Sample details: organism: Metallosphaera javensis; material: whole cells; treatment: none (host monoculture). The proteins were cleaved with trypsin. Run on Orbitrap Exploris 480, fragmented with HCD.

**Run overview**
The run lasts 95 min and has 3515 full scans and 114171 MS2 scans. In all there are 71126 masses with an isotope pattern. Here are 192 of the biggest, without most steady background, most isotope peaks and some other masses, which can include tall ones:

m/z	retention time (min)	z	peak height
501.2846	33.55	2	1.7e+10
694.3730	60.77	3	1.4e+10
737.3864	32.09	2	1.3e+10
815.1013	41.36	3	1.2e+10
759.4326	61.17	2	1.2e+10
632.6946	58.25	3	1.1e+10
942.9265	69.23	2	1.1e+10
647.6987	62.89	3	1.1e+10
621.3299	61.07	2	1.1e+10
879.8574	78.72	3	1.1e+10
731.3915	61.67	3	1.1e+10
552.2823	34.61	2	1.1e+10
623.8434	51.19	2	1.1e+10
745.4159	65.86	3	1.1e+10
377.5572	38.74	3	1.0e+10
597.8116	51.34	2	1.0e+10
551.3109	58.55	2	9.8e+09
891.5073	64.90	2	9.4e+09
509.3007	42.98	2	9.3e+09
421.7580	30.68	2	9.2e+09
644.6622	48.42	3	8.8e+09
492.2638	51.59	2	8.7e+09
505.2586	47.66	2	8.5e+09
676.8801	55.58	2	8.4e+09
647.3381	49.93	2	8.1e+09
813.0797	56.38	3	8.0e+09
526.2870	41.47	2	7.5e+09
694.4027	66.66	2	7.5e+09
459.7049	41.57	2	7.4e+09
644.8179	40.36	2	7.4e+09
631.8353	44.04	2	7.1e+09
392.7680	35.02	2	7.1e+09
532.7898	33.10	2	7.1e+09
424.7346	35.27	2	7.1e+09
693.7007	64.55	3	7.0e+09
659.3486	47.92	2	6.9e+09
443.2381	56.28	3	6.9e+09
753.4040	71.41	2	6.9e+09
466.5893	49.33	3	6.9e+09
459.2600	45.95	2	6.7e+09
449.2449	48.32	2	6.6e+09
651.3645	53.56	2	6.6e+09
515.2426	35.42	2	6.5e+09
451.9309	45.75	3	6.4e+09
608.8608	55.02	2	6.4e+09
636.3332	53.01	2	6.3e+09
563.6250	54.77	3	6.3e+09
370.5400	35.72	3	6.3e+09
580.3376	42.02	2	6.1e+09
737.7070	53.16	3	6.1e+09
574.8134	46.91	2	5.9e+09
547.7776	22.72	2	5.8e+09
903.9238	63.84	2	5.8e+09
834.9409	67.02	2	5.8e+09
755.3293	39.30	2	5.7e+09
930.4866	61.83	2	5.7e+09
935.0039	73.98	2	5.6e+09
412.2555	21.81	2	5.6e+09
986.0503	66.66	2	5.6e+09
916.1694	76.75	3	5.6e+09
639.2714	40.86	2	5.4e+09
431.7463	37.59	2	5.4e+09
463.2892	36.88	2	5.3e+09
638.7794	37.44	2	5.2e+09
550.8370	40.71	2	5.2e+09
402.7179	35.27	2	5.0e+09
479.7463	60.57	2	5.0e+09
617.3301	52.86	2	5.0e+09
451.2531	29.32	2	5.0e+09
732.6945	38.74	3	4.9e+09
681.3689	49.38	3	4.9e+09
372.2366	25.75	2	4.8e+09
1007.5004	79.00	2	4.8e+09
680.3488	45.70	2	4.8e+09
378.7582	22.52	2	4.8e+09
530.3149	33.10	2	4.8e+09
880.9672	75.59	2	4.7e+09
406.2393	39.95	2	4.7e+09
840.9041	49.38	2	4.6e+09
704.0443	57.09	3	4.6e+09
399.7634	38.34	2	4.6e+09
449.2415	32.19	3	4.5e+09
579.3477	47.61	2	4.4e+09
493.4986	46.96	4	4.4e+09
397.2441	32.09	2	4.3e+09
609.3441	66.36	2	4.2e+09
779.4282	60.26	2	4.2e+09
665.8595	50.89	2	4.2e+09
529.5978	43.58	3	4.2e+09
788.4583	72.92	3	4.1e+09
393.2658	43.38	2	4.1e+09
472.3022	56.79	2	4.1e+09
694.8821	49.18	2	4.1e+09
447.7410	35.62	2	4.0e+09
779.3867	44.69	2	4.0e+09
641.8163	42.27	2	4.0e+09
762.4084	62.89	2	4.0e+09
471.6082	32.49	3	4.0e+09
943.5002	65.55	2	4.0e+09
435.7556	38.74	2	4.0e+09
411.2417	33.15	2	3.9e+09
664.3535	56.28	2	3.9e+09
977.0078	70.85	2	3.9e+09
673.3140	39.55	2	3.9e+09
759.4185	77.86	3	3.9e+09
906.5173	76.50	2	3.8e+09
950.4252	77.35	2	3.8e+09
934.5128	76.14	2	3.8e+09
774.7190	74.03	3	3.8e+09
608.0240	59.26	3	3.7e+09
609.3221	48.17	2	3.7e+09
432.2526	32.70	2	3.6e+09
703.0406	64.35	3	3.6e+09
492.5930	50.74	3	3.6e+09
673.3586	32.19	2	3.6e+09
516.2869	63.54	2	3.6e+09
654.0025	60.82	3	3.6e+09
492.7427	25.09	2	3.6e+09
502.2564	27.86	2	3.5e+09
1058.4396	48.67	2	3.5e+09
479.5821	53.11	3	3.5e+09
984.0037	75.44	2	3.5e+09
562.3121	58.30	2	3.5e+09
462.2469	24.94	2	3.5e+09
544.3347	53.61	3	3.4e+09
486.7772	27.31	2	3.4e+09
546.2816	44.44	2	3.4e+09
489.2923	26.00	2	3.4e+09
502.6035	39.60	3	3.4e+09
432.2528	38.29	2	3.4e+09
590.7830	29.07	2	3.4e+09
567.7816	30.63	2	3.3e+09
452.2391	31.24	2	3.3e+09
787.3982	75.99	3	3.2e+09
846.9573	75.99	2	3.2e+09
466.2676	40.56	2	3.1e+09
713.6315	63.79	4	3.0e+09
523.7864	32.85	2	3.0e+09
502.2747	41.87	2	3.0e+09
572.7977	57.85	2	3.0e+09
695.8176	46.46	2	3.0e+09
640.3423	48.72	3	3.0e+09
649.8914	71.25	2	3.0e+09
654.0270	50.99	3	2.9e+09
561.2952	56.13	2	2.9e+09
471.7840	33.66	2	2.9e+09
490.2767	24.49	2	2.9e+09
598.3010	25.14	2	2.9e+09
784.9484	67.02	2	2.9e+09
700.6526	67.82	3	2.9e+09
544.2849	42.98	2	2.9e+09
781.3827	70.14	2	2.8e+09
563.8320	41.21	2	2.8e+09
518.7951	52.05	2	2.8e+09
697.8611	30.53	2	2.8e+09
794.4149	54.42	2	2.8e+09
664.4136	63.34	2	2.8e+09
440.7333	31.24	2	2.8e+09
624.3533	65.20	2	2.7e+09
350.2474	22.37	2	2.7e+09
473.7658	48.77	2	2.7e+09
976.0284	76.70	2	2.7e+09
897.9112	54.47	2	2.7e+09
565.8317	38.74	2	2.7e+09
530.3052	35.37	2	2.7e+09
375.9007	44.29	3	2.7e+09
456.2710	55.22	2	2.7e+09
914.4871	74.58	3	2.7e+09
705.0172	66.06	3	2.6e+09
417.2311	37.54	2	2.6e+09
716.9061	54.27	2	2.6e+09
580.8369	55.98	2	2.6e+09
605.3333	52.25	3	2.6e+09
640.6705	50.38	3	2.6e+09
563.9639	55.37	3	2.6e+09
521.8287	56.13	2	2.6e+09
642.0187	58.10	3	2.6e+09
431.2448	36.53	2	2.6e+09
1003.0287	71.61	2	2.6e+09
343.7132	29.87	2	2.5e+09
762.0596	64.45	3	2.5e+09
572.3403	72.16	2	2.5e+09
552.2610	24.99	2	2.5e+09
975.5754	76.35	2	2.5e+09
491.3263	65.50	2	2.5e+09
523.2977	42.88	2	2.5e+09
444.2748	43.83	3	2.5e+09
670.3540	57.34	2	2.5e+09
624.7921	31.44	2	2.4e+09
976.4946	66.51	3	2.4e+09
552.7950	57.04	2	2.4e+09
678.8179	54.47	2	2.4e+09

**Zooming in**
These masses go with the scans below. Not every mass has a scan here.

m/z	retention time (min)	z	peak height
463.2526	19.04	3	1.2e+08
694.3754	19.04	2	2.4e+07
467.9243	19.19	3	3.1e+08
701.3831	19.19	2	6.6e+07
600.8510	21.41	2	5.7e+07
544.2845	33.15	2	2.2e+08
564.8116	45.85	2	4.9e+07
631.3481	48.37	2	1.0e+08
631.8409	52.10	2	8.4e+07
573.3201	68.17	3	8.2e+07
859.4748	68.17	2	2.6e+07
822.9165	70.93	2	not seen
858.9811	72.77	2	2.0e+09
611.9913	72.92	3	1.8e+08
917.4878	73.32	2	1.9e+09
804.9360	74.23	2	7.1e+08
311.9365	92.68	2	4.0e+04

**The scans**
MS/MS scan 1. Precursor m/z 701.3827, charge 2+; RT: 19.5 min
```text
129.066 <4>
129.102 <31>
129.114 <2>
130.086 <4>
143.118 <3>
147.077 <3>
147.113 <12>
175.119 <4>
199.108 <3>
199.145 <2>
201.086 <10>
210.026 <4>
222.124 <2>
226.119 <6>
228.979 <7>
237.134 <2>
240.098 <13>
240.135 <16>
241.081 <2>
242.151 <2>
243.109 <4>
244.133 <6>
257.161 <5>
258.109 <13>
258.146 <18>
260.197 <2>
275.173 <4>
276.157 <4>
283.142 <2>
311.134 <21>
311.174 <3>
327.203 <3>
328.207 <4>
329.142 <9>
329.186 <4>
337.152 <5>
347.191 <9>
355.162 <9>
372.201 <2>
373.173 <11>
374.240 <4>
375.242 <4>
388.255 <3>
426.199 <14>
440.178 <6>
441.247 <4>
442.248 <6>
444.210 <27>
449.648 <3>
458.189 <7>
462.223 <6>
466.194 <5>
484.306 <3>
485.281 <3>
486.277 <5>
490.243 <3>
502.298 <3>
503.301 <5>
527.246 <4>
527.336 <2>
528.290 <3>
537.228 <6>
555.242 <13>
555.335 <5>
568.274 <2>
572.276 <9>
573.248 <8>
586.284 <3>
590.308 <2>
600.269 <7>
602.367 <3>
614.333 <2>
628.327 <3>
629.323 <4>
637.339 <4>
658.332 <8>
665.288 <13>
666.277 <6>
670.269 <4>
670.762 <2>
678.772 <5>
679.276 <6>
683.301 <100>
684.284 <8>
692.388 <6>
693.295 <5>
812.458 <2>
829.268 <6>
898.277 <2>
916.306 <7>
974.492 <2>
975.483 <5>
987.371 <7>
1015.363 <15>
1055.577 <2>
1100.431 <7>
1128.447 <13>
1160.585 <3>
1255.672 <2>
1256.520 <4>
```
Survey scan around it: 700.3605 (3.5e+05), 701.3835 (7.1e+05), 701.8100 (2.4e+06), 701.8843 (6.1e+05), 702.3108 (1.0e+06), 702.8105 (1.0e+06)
Matched peaks:
129.102  y1-H2O
130.086  y1-NH3
147.113  y1
258.146  y2-H2O
276.157  y2
329.186  y3-H2O
347.191  y3
444.210  y4-H2O
462.223  y4
484.306  b4
528.290  b9^2+
572.276  y10-NH3^2+
590.308  y5
628.327  b11^2+
692.388  parent-H2O^2+
812.458  b7
1055.577  b9
1160.585  y10
1255.672  b11
Peptide matches:
#1 K[Methyl]VLEQAEKDAEK (confidence 65%)
#2 KVLE[Methyl]QAEKDAEK (confidence 10%)
#3 other (confidence 25%)
The doubt is over which residue is modified.

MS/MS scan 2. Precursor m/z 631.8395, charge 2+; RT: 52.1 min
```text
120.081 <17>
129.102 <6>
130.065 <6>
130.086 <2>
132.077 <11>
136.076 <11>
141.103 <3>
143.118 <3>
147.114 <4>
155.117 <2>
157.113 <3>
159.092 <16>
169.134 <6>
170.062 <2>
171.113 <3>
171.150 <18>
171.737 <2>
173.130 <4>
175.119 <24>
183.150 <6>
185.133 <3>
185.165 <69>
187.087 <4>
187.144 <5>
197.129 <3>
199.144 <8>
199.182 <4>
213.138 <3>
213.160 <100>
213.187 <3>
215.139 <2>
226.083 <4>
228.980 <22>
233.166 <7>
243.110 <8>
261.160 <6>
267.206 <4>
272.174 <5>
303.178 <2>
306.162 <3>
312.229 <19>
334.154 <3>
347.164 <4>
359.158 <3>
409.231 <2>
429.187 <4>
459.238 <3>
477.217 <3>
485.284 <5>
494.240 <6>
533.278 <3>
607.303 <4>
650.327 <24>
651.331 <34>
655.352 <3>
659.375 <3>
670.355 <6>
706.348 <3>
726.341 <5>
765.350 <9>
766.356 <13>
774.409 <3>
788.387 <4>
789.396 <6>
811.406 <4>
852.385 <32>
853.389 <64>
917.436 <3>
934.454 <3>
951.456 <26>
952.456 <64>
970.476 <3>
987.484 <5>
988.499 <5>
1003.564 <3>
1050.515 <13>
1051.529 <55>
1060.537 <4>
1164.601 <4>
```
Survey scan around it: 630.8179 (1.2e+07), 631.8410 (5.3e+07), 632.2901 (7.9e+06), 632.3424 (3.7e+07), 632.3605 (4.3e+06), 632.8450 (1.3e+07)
Matched peaks:
120.081  immonium F
175.119  y1
185.165  a2
213.160  b2
312.229  b3
347.164  y3
359.158  int VSN[Deamidated]G
494.240  y4
650.327  y6
765.350  y7
852.385  y8
951.456  y9
1050.515  y10
Peptide matches:
#1 VLVVSN[Deamidated]GVFGDR (confidence 99%)

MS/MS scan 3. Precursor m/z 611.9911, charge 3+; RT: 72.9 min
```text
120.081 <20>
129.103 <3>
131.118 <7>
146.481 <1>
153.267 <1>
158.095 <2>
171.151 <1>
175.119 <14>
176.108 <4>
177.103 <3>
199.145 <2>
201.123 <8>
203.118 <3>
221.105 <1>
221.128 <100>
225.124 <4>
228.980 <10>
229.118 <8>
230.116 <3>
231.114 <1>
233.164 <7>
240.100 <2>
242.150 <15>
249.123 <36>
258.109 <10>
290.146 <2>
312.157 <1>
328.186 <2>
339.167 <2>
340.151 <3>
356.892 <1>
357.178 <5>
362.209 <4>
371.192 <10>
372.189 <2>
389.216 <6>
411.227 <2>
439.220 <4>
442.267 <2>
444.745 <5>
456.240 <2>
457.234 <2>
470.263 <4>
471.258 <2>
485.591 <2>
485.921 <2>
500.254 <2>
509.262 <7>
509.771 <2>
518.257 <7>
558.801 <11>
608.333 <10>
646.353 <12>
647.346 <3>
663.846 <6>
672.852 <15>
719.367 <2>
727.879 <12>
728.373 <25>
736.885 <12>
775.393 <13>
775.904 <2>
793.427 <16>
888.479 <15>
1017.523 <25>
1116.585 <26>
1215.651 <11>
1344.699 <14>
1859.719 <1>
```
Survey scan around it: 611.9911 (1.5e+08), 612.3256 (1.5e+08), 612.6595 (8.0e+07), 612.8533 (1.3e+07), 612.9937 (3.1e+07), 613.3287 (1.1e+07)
Matched peaks:
120.081  immonium F
158.095  y1-NH3
171.151  int VV-CO
175.119  y1
199.145  int VV
201.123  int EV-CO
221.128  a2
229.118  int EV
231.114  b2-H2O
240.100  int QE-H2O
242.150  int LQ
249.123  b2
258.109  int QE
290.146  y2
328.186  int EVV
339.167  int QEV-H2O
357.178  int QEV
362.209  b3
371.192  int LQE
372.189  y3-NH3
389.216  y3
444.745  y7^2+
470.263  int LQEV
509.262  y8^2+
518.257  y4
558.801  y9^2+
608.333  y10^2+
646.353  y5
663.846  y11-H2O^2+
672.852  y11^2+
727.879  y12-H2O^2+
728.373  y12-NH3^2+
736.885  y12^2+
775.393  y6
793.427  y13^2+
888.479  y7
1017.523  y8
1116.585  y9
1215.651  y10
1344.699  y11
Peptide matches:
#1 TFLQEVVELEKEVDR (confidence 99%)

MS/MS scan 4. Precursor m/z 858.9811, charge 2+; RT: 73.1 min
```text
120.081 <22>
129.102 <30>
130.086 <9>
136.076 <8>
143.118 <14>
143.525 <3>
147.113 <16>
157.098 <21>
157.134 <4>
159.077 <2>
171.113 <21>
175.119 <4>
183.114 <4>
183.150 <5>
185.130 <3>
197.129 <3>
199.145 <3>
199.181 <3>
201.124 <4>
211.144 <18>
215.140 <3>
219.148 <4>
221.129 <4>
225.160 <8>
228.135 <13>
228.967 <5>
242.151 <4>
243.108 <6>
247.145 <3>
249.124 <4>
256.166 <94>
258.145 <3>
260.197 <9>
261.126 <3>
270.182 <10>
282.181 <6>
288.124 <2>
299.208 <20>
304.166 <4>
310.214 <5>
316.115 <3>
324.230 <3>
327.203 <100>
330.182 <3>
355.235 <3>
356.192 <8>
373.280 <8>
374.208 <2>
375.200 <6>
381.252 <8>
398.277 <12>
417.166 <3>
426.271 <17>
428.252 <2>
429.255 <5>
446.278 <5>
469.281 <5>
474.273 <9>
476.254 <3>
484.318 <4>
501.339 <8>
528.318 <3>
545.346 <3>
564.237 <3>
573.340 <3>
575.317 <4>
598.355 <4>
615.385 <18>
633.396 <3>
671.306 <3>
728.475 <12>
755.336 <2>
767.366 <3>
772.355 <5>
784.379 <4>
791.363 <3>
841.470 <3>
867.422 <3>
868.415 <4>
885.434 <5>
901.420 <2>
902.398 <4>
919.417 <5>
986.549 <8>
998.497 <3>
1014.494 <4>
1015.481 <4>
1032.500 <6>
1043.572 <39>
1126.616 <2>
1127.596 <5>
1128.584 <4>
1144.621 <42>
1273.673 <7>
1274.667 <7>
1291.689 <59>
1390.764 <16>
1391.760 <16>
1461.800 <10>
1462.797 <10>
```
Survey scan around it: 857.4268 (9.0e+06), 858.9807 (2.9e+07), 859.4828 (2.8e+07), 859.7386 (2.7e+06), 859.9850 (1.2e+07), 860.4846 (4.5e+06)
Matched peaks:
120.081  immonium F
129.102  a2
130.086  y1-NH3
143.118  int VA-CO
147.113  y1
157.098  b2
159.077  int TG
171.113  int VA
199.145  int VV
219.148  int VF-CO
221.129  int FT-CO
228.135  int LN
242.151  int QI
243.108  int NQ
247.145  int VF
249.124  int FT
256.166  b3
260.197  y2
270.182  int VVA
299.208  a4
316.115  int GEE
327.203  b4
355.235  int QII
356.192  int LNQ
373.280  y3
398.277  a5
426.271  b5
484.318  y4-NH3
501.339  y4
545.346  a6
573.340  b6
598.355  y5-NH3
615.385  y5
986.549  y8
1043.572  y9
1126.616  y10-H2O
1127.596  y10-NH3
1144.621  y10
1273.673  y11-H2O
1274.667  y11-NH3
1291.689  y11
1390.764  y12
1391.760  y12 13C
1461.800  y13
1462.797  y13 13C
Peptide matches:
#1 GVVAVFTGEELNQIIK (confidence 99%)

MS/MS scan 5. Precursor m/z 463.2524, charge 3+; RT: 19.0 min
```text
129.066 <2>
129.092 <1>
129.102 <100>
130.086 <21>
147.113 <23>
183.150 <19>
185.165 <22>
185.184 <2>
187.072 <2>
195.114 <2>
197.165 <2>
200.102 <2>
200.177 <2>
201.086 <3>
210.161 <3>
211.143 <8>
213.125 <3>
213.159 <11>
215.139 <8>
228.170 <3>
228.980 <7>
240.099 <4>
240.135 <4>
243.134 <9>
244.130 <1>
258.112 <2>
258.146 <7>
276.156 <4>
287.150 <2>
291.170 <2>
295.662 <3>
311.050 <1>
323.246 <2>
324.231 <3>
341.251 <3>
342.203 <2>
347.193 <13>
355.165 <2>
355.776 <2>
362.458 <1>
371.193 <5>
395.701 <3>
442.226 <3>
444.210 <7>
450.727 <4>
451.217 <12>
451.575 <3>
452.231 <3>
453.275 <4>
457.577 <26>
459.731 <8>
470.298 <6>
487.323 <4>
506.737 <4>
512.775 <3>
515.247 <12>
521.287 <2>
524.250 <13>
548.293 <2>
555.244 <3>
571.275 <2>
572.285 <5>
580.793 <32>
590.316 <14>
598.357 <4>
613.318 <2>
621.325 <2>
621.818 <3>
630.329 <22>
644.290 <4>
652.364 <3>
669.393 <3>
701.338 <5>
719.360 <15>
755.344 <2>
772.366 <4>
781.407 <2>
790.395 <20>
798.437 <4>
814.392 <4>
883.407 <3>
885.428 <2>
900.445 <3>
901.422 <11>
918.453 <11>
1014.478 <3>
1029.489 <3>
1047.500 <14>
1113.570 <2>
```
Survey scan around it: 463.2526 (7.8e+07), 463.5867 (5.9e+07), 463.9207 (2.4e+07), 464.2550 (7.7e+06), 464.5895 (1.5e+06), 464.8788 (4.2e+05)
Matched peaks:
129.102  y1-H2O
130.086  y1-NH3
147.113  y1
185.165  int VL-CO
187.072  int DA
200.102  int QA
200.177  a2
201.086  int AE
210.161  b2-H2O
211.143  b2-NH3
213.159  int VL
215.139  int LE-CO
228.170  b2
243.134  int LE
244.130  int KD
258.146  y2-H2O
276.156  y2
287.150  y5-NH3^2+
291.170  b5-NH3^2+
295.662  y5^2+
323.246  b3-H2O
324.231  b3-NH3
341.251  b3
342.203  int VLE
347.193  y3
371.193  int LEQ
395.701  y7^2+
444.210  y4-H2O
450.727  y8-H2O^2+
451.217  y8-NH3^2+
453.275  b4-NH3
457.577  parent-NH3^3+
459.731  y8^2+
470.298  b4
512.775  b9-NH3^2+
515.247  y9-H2O^2+
521.287  b9^2+
524.250  y9^2+
548.293  b10-NH3^2+
572.285  y10-NH3^2+
580.793  y10^2+
590.316  y5
598.357  b5
621.325  b11^2+
621.818  y11-NH3^2+
630.329  y11^2+
652.364  b6-NH3
669.393  b6
719.360  y6
781.407  b7-NH3
790.395  y7
798.437  b7
900.445  y8-H2O
901.422  y8-NH3
918.453  y8
1029.489  y9-H2O
1047.500  y9
Peptide matches:
#1 KVLEQAEKDAEK (confidence 99%)

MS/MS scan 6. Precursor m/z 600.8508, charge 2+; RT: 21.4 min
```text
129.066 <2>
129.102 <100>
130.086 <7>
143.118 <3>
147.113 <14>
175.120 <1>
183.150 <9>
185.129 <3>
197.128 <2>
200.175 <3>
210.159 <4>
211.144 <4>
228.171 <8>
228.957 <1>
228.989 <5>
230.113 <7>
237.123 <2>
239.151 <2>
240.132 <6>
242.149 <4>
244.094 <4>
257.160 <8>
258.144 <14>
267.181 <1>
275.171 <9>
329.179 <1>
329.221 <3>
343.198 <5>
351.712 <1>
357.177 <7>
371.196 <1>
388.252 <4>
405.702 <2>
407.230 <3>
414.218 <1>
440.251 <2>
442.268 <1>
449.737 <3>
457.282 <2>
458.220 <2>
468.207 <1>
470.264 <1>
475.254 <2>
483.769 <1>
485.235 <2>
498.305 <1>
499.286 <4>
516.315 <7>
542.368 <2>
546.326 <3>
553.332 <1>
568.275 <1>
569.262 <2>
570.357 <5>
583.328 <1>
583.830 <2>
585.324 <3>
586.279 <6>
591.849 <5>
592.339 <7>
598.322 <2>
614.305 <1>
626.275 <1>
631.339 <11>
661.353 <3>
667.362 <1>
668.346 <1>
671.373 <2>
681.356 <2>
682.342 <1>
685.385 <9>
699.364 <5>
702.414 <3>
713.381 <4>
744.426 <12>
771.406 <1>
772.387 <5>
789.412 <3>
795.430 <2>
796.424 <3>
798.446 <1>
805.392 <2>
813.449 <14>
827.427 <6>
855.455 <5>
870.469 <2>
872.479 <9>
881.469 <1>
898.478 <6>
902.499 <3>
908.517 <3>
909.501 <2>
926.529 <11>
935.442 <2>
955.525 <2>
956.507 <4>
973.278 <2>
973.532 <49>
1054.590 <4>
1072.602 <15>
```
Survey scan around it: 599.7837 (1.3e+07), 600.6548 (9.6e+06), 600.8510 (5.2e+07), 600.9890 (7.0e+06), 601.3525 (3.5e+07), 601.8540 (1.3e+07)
Matched peaks: none
Peptide matches: no peptide assigned

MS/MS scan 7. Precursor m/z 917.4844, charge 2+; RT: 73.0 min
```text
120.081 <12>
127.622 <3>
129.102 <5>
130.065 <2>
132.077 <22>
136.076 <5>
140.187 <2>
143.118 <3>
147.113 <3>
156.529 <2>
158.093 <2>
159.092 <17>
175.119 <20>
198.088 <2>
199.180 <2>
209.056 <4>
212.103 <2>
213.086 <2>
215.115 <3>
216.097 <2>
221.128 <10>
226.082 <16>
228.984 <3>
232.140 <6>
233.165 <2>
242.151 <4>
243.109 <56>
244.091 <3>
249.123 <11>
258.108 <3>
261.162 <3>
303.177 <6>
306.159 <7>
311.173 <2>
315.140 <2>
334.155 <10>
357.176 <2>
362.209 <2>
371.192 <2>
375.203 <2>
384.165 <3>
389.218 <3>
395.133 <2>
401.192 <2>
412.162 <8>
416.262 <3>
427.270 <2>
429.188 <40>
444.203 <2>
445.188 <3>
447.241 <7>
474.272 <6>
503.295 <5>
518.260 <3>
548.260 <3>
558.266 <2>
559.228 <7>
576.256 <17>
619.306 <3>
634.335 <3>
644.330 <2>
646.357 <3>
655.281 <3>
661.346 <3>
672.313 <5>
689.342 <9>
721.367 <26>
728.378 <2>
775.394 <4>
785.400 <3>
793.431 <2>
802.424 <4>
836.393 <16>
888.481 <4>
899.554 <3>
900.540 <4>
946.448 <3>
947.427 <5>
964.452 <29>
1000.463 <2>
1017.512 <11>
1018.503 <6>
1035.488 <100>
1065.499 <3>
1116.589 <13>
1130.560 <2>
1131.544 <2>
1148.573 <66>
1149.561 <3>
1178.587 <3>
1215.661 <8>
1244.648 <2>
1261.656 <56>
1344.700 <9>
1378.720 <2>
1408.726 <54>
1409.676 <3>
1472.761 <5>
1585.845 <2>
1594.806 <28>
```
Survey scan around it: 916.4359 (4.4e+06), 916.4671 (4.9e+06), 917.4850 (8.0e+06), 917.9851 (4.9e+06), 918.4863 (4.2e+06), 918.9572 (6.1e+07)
The same neutral mass as scan 3, at another charge and at about the same time. The peaks in common include that scan's y5, y6, y7, y8, y9, y10, y11 and y13^2+.
Matched peaks:
120.081  immonium F
158.093  y1-NH3
175.119  y1
221.128  a2
249.123  b2
362.209  b3
389.218  y3
518.260  y4
619.306  b5
646.357  y5
728.378  y12-NH3^2+
775.394  y6
793.431  y13^2+
888.481  y7
1017.512  y8
1116.589  y9
1215.661  y10
1344.700  y11
1472.761  y12
1585.845  y13
Peptide matches:
#1 TFLQEVVELEKEVDR (confidence 90%)

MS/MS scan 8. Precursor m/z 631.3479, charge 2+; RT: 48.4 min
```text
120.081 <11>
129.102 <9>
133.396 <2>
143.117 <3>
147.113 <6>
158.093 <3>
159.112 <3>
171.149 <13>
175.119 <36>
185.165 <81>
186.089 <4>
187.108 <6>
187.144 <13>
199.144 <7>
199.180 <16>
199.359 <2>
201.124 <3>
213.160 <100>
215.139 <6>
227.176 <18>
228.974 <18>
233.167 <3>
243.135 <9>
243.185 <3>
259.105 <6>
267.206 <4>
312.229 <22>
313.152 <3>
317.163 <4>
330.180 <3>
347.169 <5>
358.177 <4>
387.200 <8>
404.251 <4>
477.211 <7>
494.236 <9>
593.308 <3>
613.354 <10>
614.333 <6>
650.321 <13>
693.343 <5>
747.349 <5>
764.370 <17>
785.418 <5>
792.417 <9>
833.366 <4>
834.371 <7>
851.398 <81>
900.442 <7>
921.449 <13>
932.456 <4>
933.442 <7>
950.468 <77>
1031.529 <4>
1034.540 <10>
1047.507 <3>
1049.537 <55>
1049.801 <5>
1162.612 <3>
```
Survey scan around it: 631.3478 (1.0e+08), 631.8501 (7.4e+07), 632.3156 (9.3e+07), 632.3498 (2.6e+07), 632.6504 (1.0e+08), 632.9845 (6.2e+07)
Compared with scan 2, the neutral mass is about 0.98 Da lighter. Shared peaks include that scan's b2, b3, y1, y3, y4 and y6. Shifted by that mass: that scan's y7 to 764.370, y8 to 851.398, y9 to 950.468, y10 to 1049.537.
Matched peaks:
120.081  immonium F
158.093  y1-NH3
159.112  int VS-CO
171.149  int VV-CO
175.119  y1
185.165  a2
187.108  int VS
199.144  int VV
213.160  b2
259.105  int SNG
312.229  b3
347.169  y3
477.211  y4-NH3
494.236  y4
593.308  y5
650.321  y6
747.349  y7-NH3
764.370  y7
834.371  y8-NH3
851.398  y8
932.456  y9-H2O
933.442  y9-NH3
950.468  y9
1031.529  y10-H2O
1049.537  y10
1162.612  y11
Peptide matches:
#1 VLVVSNGVFGDR (confidence 99%)
Another precursor seems to contribute: ILIEVSSDGSLK [z=2] - y1 147.113, b2 227.176, y4 404.251, y7 693.343, y9 921.449, y10 1034.540

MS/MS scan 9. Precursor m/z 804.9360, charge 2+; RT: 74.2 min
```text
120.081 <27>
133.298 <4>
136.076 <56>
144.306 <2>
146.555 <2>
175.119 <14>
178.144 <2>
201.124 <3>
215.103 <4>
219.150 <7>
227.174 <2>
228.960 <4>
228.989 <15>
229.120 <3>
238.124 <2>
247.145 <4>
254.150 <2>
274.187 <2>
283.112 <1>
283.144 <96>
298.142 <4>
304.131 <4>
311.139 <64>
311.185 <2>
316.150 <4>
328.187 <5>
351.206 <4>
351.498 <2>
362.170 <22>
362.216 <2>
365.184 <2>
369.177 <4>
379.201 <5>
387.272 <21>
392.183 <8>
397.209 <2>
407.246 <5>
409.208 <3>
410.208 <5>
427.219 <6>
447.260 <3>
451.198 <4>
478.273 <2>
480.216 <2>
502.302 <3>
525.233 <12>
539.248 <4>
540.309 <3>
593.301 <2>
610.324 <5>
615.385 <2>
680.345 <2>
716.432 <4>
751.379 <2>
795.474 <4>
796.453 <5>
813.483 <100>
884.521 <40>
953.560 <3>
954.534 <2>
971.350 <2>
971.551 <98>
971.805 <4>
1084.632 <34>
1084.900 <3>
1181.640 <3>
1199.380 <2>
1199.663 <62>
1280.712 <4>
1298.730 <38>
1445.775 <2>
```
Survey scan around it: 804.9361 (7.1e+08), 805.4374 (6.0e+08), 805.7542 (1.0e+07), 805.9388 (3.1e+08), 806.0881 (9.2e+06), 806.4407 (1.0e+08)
Matched peaks:
120.081  immonium F
136.076  immonium Y
175.119  y1
201.124  int LS
215.103  int VD
219.150  int FV-CO
229.120  int DL
247.145  int FV
274.187  y2
283.144  a2
298.142  int DLS-H2O
311.139  b2
316.150  int DLS
328.187  int VDL
362.170  int FVD
387.272  y3
407.246  y7^2+
410.208  b3
427.219  int PTLD
502.302  y4
525.233  b4
615.385  y5
716.432  y6
795.474  y7-H2O
796.453  y7-NH3
813.483  y7
884.521  y8
954.534  y9-NH3
971.551  y9
1084.632  y10
1199.663  y11
1280.712  y12-H2O
1298.730  y12
Peptide matches:
#1 YFVDLSAPTLDLVR (confidence 99%)

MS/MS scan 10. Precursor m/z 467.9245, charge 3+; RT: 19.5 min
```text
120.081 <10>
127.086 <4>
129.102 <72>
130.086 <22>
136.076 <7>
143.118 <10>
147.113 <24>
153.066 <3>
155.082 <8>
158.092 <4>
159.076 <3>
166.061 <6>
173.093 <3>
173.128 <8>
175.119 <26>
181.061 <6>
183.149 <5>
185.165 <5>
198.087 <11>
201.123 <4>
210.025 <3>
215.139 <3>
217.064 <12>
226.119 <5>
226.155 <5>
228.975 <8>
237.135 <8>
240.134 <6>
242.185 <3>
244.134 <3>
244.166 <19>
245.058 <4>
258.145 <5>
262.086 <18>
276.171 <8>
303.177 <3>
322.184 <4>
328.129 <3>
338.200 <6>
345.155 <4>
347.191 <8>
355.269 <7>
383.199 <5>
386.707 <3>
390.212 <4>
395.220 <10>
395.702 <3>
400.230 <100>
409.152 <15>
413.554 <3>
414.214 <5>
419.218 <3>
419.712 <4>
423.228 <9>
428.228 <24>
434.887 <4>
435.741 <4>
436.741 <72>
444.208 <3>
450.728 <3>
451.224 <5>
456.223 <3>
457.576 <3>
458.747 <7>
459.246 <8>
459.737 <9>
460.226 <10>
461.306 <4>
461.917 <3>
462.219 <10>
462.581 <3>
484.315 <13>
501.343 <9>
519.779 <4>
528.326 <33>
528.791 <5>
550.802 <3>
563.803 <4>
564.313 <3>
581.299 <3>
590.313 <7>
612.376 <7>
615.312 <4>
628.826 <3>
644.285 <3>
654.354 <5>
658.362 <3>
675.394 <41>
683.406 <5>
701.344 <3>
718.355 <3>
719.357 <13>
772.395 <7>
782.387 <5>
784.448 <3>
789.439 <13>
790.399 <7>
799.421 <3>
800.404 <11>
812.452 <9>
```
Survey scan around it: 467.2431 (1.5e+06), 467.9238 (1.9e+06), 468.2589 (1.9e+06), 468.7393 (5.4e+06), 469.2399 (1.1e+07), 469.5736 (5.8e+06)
Compared with scan 5, this peptide measures about 14.02 Da heavier. Recurring here: scan 5's y1, y3, y5, y6, y7, y7^2+ and y8^2+. Shifted by that mass: scan 5's b2 to 242.185, b3 to 355.269, b4 to 484.315, b5 to 612.376, b6 to 683.406.
Matched peaks:
129.102  y1-H2O
130.086  y1-NH3
147.113  y1
242.185  b2
258.145  y2-H2O
347.191  y3
355.269  b3
395.702  y7^2+
444.208  y4-H2O
450.728  y8-H2O^2+
451.224  y8-NH3^2+
459.737  y8^2+
461.917  parent-H2O^3+
462.219  y4
484.315  b4
519.779  b9-NH3^2+
563.803  b10^2+
590.313  y5
612.376  b5
683.406  b6
701.344  y6-H2O
719.357  y6
772.395  y7-H2O
790.399  y7
812.452  b7
Peptide matches:
#1 K[Methyl]VLEQAEKDAEK (confidence 85%)
#2 other (confidence 15%)

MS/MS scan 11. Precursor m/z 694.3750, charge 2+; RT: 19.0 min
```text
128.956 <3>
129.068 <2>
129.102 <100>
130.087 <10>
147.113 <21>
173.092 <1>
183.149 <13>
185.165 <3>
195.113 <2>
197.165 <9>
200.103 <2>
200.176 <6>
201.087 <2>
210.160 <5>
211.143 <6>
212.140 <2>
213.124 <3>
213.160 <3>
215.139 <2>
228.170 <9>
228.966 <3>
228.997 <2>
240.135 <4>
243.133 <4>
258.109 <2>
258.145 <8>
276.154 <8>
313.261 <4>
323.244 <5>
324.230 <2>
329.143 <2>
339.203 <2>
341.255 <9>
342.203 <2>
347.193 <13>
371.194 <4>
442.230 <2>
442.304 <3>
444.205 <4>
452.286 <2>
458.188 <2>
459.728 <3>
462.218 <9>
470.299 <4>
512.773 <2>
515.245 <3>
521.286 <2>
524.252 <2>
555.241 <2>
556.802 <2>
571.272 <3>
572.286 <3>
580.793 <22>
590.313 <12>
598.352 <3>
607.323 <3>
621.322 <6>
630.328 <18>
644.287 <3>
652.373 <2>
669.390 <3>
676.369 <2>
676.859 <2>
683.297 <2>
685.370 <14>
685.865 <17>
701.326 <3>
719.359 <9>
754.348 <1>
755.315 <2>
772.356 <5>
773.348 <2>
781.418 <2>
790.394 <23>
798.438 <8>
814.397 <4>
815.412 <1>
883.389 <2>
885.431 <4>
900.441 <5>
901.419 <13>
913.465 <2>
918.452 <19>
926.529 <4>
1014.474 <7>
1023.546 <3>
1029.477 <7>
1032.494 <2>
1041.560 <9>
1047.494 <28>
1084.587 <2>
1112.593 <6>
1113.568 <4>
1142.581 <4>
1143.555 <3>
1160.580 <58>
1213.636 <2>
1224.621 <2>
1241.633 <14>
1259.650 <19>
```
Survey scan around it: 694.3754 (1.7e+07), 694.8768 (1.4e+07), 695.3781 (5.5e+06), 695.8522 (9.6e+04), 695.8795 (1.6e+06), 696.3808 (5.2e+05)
The same neutral mass as scan 5, in a different charge state and at about the same time. Shared peaks include that scan's y6, y7, y8, y8^2+, y9, y9^2+, y10^2+ and y11^2+.
Matched peaks:
129.102  y1-H2O
130.087  y1-NH3
147.113  y1
173.092  int AE-CO
185.165  int VL-CO
200.103  int QA
200.176  a2
201.087  int AE
210.160  b2-H2O
211.143  b2-NH3
213.160  int VL
215.139  int LE-CO
228.170  b2
243.133  int LE
258.109  int EQ
258.145  y2-H2O
276.154  y2
313.261  a3
323.244  b3-H2O
324.230  b3-NH3
329.143  int EQA
341.255  b3
342.203  int VLE
347.193  y3
371.194  int LEQ
442.230  int LEQA
442.304  a4
444.205  y4-H2O
452.286  b4-H2O
458.188  int EQAE
459.728  y8^2+
462.218  y4
470.299  b4
512.773  b9-NH3^2+
515.245  y9-H2O^2+
521.286  b9^2+
524.252  y9^2+
556.802  b10^2+
572.286  y10-NH3^2+
580.793  y10^2+
590.313  y5
598.352  b5
621.322  b11^2+
630.328  y11^2+
652.373  b6-NH3
669.390  b6
685.370  parent-H2O^2+
685.865  parent-NH3^2+
719.359  y6
781.418  b7-NH3
790.394  y7
798.438  b7
900.441  y8-H2O
901.419  y8-NH3
918.452  y8
926.529  b8
1023.546  b9-H2O
1029.477  y9-H2O
1041.560  b9
1047.494  y9
1112.593  b10
1142.581  y10-H2O
1143.555  y10-NH3
1160.580  y10
1213.636  a11
1224.621  b11-NH3
1241.633  b11
1259.650  y11
Peptide matches:
#1 KVLEQAEKDAEK (confidence 99%)

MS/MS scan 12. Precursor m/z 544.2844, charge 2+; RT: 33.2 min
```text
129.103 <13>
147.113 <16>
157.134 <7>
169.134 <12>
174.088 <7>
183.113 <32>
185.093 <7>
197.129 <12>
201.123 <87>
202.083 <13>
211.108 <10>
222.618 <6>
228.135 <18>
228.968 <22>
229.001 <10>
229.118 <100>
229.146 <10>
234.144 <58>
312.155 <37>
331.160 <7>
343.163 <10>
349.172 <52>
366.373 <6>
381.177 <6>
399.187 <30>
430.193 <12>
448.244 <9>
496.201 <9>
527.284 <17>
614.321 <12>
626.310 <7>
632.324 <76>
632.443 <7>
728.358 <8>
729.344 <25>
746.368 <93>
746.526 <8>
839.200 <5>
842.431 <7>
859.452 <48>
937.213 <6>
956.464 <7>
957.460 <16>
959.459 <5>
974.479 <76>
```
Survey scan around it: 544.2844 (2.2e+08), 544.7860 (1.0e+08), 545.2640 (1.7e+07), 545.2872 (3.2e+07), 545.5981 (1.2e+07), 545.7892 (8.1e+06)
Matched peaks:
129.103  y1-H2O
147.113  y1
169.134  int PV-CO
174.088  int NS-CO
185.093  int SP
197.129  int PV
201.123  a2
202.083  int NS
211.108  b2-H2O
228.135  int IN
229.118  b2
234.144  y2
312.155  int PVD
331.160  y3-H2O
343.163  int DIN
349.172  y3
399.187  int SPVD
430.193  int DINS
448.244  y4
527.284  y5-H2O
632.324  y6
728.358  y7-H2O
729.344  y7-NH3
746.368  y7
842.431  y8-NH3
859.452  y8
956.464  y9-H2O
957.460  y9-NH3
974.479  y9
Peptide matches:
#1 IDINSPVDSK (confidence 99%)

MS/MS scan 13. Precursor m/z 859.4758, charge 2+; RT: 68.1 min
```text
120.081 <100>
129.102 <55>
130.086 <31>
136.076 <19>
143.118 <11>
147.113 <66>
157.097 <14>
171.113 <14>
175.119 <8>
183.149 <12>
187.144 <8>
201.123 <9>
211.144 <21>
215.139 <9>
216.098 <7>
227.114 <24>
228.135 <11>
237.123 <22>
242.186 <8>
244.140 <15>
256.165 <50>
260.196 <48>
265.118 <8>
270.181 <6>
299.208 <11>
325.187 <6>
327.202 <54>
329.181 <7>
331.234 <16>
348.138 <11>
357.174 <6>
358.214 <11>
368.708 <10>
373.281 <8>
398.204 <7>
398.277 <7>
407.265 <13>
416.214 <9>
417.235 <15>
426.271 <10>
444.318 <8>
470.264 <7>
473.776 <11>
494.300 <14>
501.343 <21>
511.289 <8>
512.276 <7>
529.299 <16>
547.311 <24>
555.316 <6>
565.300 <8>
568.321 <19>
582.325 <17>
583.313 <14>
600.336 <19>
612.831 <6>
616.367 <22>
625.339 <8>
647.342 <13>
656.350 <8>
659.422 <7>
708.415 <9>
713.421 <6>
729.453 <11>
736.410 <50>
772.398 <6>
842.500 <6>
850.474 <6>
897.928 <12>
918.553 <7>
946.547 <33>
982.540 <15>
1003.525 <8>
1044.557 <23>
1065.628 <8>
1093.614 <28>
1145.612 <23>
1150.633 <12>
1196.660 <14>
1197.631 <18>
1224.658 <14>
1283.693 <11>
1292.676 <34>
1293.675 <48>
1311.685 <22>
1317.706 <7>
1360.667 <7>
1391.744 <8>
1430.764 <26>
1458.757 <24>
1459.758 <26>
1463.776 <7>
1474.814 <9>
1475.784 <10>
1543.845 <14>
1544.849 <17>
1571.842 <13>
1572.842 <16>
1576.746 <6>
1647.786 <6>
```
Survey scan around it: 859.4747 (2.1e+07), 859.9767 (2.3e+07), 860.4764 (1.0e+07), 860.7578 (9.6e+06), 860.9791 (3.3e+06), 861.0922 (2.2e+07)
Against scan 4, the neutral mass is about 0.99 Da heavier. Recurring here: scan 4's b2, b3, b4, b5, y1, y2, y3 and y4. Moved by the same mass: that scan's y5 to 616.367, y9 to 1044.557, y10 to 1145.612, y11 to 1292.676, y12 to 1391.744.
Matched peaks:
120.081  immonium F
129.102  a2
130.086  y1-NH3
147.113  y1
157.097  b2
242.186  y2-H2O
256.165  b3
260.196  y2
270.181  int VVA
299.208  a4
327.202  b4
357.174  int LN[Deamidated]Q
373.281  y3
398.277  a5
426.271  b5
470.264  int LN[Deamidated]QI
501.343  y4
616.367  y5
729.453  y6
850.474  parent-H2O^2+
1044.557  y9
1145.612  y10
1292.676  y11
1293.675  y11 13C
1391.744  y12
1458.757  b14
1459.758  b14 13C
1543.845  y14-H2O
1544.849  y14-H2O 13C
1571.842  b15
1572.842  b15 13C
Peptide matches:
#1 GVVAVFTGEELN[Deamidated]QIIK (confidence 95%)

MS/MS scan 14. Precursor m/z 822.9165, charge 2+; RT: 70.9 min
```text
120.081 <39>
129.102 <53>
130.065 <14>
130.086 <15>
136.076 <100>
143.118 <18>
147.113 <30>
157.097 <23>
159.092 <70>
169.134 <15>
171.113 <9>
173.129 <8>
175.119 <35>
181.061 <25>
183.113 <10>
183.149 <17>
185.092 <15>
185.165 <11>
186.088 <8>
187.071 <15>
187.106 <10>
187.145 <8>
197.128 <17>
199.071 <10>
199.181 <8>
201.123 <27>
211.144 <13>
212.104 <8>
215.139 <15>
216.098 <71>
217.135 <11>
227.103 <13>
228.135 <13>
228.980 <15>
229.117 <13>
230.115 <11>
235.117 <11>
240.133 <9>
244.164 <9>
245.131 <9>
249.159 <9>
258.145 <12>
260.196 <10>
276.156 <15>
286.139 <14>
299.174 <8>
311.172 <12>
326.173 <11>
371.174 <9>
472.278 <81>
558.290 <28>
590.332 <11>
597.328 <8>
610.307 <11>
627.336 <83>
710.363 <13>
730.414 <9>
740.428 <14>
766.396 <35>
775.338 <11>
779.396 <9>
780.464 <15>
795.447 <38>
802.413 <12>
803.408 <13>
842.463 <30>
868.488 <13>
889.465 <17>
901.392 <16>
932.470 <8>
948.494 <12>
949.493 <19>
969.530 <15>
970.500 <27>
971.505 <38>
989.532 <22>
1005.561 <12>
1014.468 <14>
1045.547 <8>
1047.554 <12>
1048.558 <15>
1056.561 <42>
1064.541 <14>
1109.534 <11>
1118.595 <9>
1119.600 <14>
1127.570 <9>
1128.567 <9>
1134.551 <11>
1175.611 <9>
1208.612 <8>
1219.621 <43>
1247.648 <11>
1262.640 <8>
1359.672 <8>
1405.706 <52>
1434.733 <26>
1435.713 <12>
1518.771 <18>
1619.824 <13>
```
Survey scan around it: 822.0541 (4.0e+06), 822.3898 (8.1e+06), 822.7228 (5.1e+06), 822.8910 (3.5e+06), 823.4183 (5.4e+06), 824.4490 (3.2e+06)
Matched peaks:
120.081  immonium F
129.102  y1-H2O
130.086  y1-NH3
147.113  y1
159.092  immonium W
258.145  a3
276.156  y2
286.139  b3
326.173  int DLP
371.174  int PSW
472.278  y4
842.463  y8
989.532  y9
1175.611  y10
1262.640  y11
Peptide matches:
#1 GDLPSWFGEAIPVEK (confidence 98%)

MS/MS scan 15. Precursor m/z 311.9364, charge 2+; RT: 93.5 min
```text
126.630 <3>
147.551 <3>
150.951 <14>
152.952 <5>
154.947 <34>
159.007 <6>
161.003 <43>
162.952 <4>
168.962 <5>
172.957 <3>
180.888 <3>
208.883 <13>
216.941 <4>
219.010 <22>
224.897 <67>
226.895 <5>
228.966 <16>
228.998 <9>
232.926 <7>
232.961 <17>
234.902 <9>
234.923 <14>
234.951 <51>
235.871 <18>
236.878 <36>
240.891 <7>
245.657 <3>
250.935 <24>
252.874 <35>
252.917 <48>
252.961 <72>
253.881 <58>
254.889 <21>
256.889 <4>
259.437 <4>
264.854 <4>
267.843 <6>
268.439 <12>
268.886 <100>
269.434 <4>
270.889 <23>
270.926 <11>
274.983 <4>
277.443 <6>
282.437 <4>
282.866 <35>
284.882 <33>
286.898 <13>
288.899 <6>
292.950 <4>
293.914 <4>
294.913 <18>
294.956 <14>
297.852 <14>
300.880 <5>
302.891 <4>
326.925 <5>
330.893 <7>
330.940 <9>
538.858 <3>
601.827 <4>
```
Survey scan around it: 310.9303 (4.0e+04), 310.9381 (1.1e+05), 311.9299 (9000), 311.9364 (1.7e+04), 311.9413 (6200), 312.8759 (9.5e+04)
Matched peaks: none
Peptide matches: none found

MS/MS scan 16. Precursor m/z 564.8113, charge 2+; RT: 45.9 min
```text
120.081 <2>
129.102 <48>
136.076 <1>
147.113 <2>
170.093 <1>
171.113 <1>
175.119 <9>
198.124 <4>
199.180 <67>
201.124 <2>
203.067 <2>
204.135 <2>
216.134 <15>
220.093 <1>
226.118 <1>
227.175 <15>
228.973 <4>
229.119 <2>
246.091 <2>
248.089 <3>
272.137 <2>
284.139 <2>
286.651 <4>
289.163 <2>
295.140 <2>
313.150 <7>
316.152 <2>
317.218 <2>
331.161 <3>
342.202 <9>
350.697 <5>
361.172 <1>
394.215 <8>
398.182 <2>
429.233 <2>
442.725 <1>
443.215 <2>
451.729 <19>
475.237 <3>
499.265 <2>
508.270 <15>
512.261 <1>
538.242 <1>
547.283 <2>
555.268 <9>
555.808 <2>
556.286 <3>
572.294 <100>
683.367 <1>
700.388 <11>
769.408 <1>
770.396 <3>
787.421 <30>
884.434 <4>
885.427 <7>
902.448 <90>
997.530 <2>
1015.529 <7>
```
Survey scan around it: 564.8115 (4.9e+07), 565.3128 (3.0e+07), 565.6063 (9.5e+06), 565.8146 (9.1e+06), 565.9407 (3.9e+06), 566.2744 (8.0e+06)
Matched peaks:
175.119  y1
198.124  int SK-H2O
199.180  a2
201.124  int ID-CO
203.067  int DS
216.134  int SK
227.175  b2
229.119  int ID
272.137  y2-NH3
284.139  int PW
286.651  y4^2+
289.163  y2
313.150  int DSK-H2O
316.152  int IDS
331.161  int DSK
342.202  b3
350.697  y5^2+
394.215  y6^2+
398.182  int PWN
429.233  b4
442.725  y7-H2O^2+
443.215  y7-NH3^2+
451.729  y7^2+
475.237  y3
499.265  y8-H2O^2+
508.270  y8^2+
555.268  y4-NH3
555.808  parent-H2O^2+
572.294  y4
683.367  y5-NH3
700.388  y5
769.408  y6-H2O
770.396  y6-NH3
787.421  y6
884.434  y7-H2O
885.427  y7-NH3
902.448  y7
997.530  y8-H2O
1015.529  y8
Peptide matches:
#1 LIDSKPWNR (confidence 99%)

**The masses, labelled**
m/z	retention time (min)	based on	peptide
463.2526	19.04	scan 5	KVLEQAEKDAEK
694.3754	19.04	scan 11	KVLEQAEKDAEK
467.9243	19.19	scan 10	K[Methyl]VLEQAEKDAEK
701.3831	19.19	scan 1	K[Methyl]VLEQAEKDAEK (uncertain)
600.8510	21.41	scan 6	unassigned
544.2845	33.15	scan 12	IDINSPVDSK
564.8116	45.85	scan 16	LIDSKPWNR
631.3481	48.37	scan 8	VLVVSNGVFGDR
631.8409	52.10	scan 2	VLVVSN[Deamidated]GVFGDR
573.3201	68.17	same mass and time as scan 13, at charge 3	GVVAVFTGEELN[Deamidated]QIIK
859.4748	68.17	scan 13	GVVAVFTGEELN[Deamidated]QIIK
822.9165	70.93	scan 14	GDLPSWFGEAIPVEK
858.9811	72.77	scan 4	GVVAVFTGEELNQIIK
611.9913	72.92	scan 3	TFLQEVVELEKEVDR
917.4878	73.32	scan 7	TFLQEVVELEKEVDR
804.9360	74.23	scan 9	YFVDLSAPTLDLVR
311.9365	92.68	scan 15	unassigned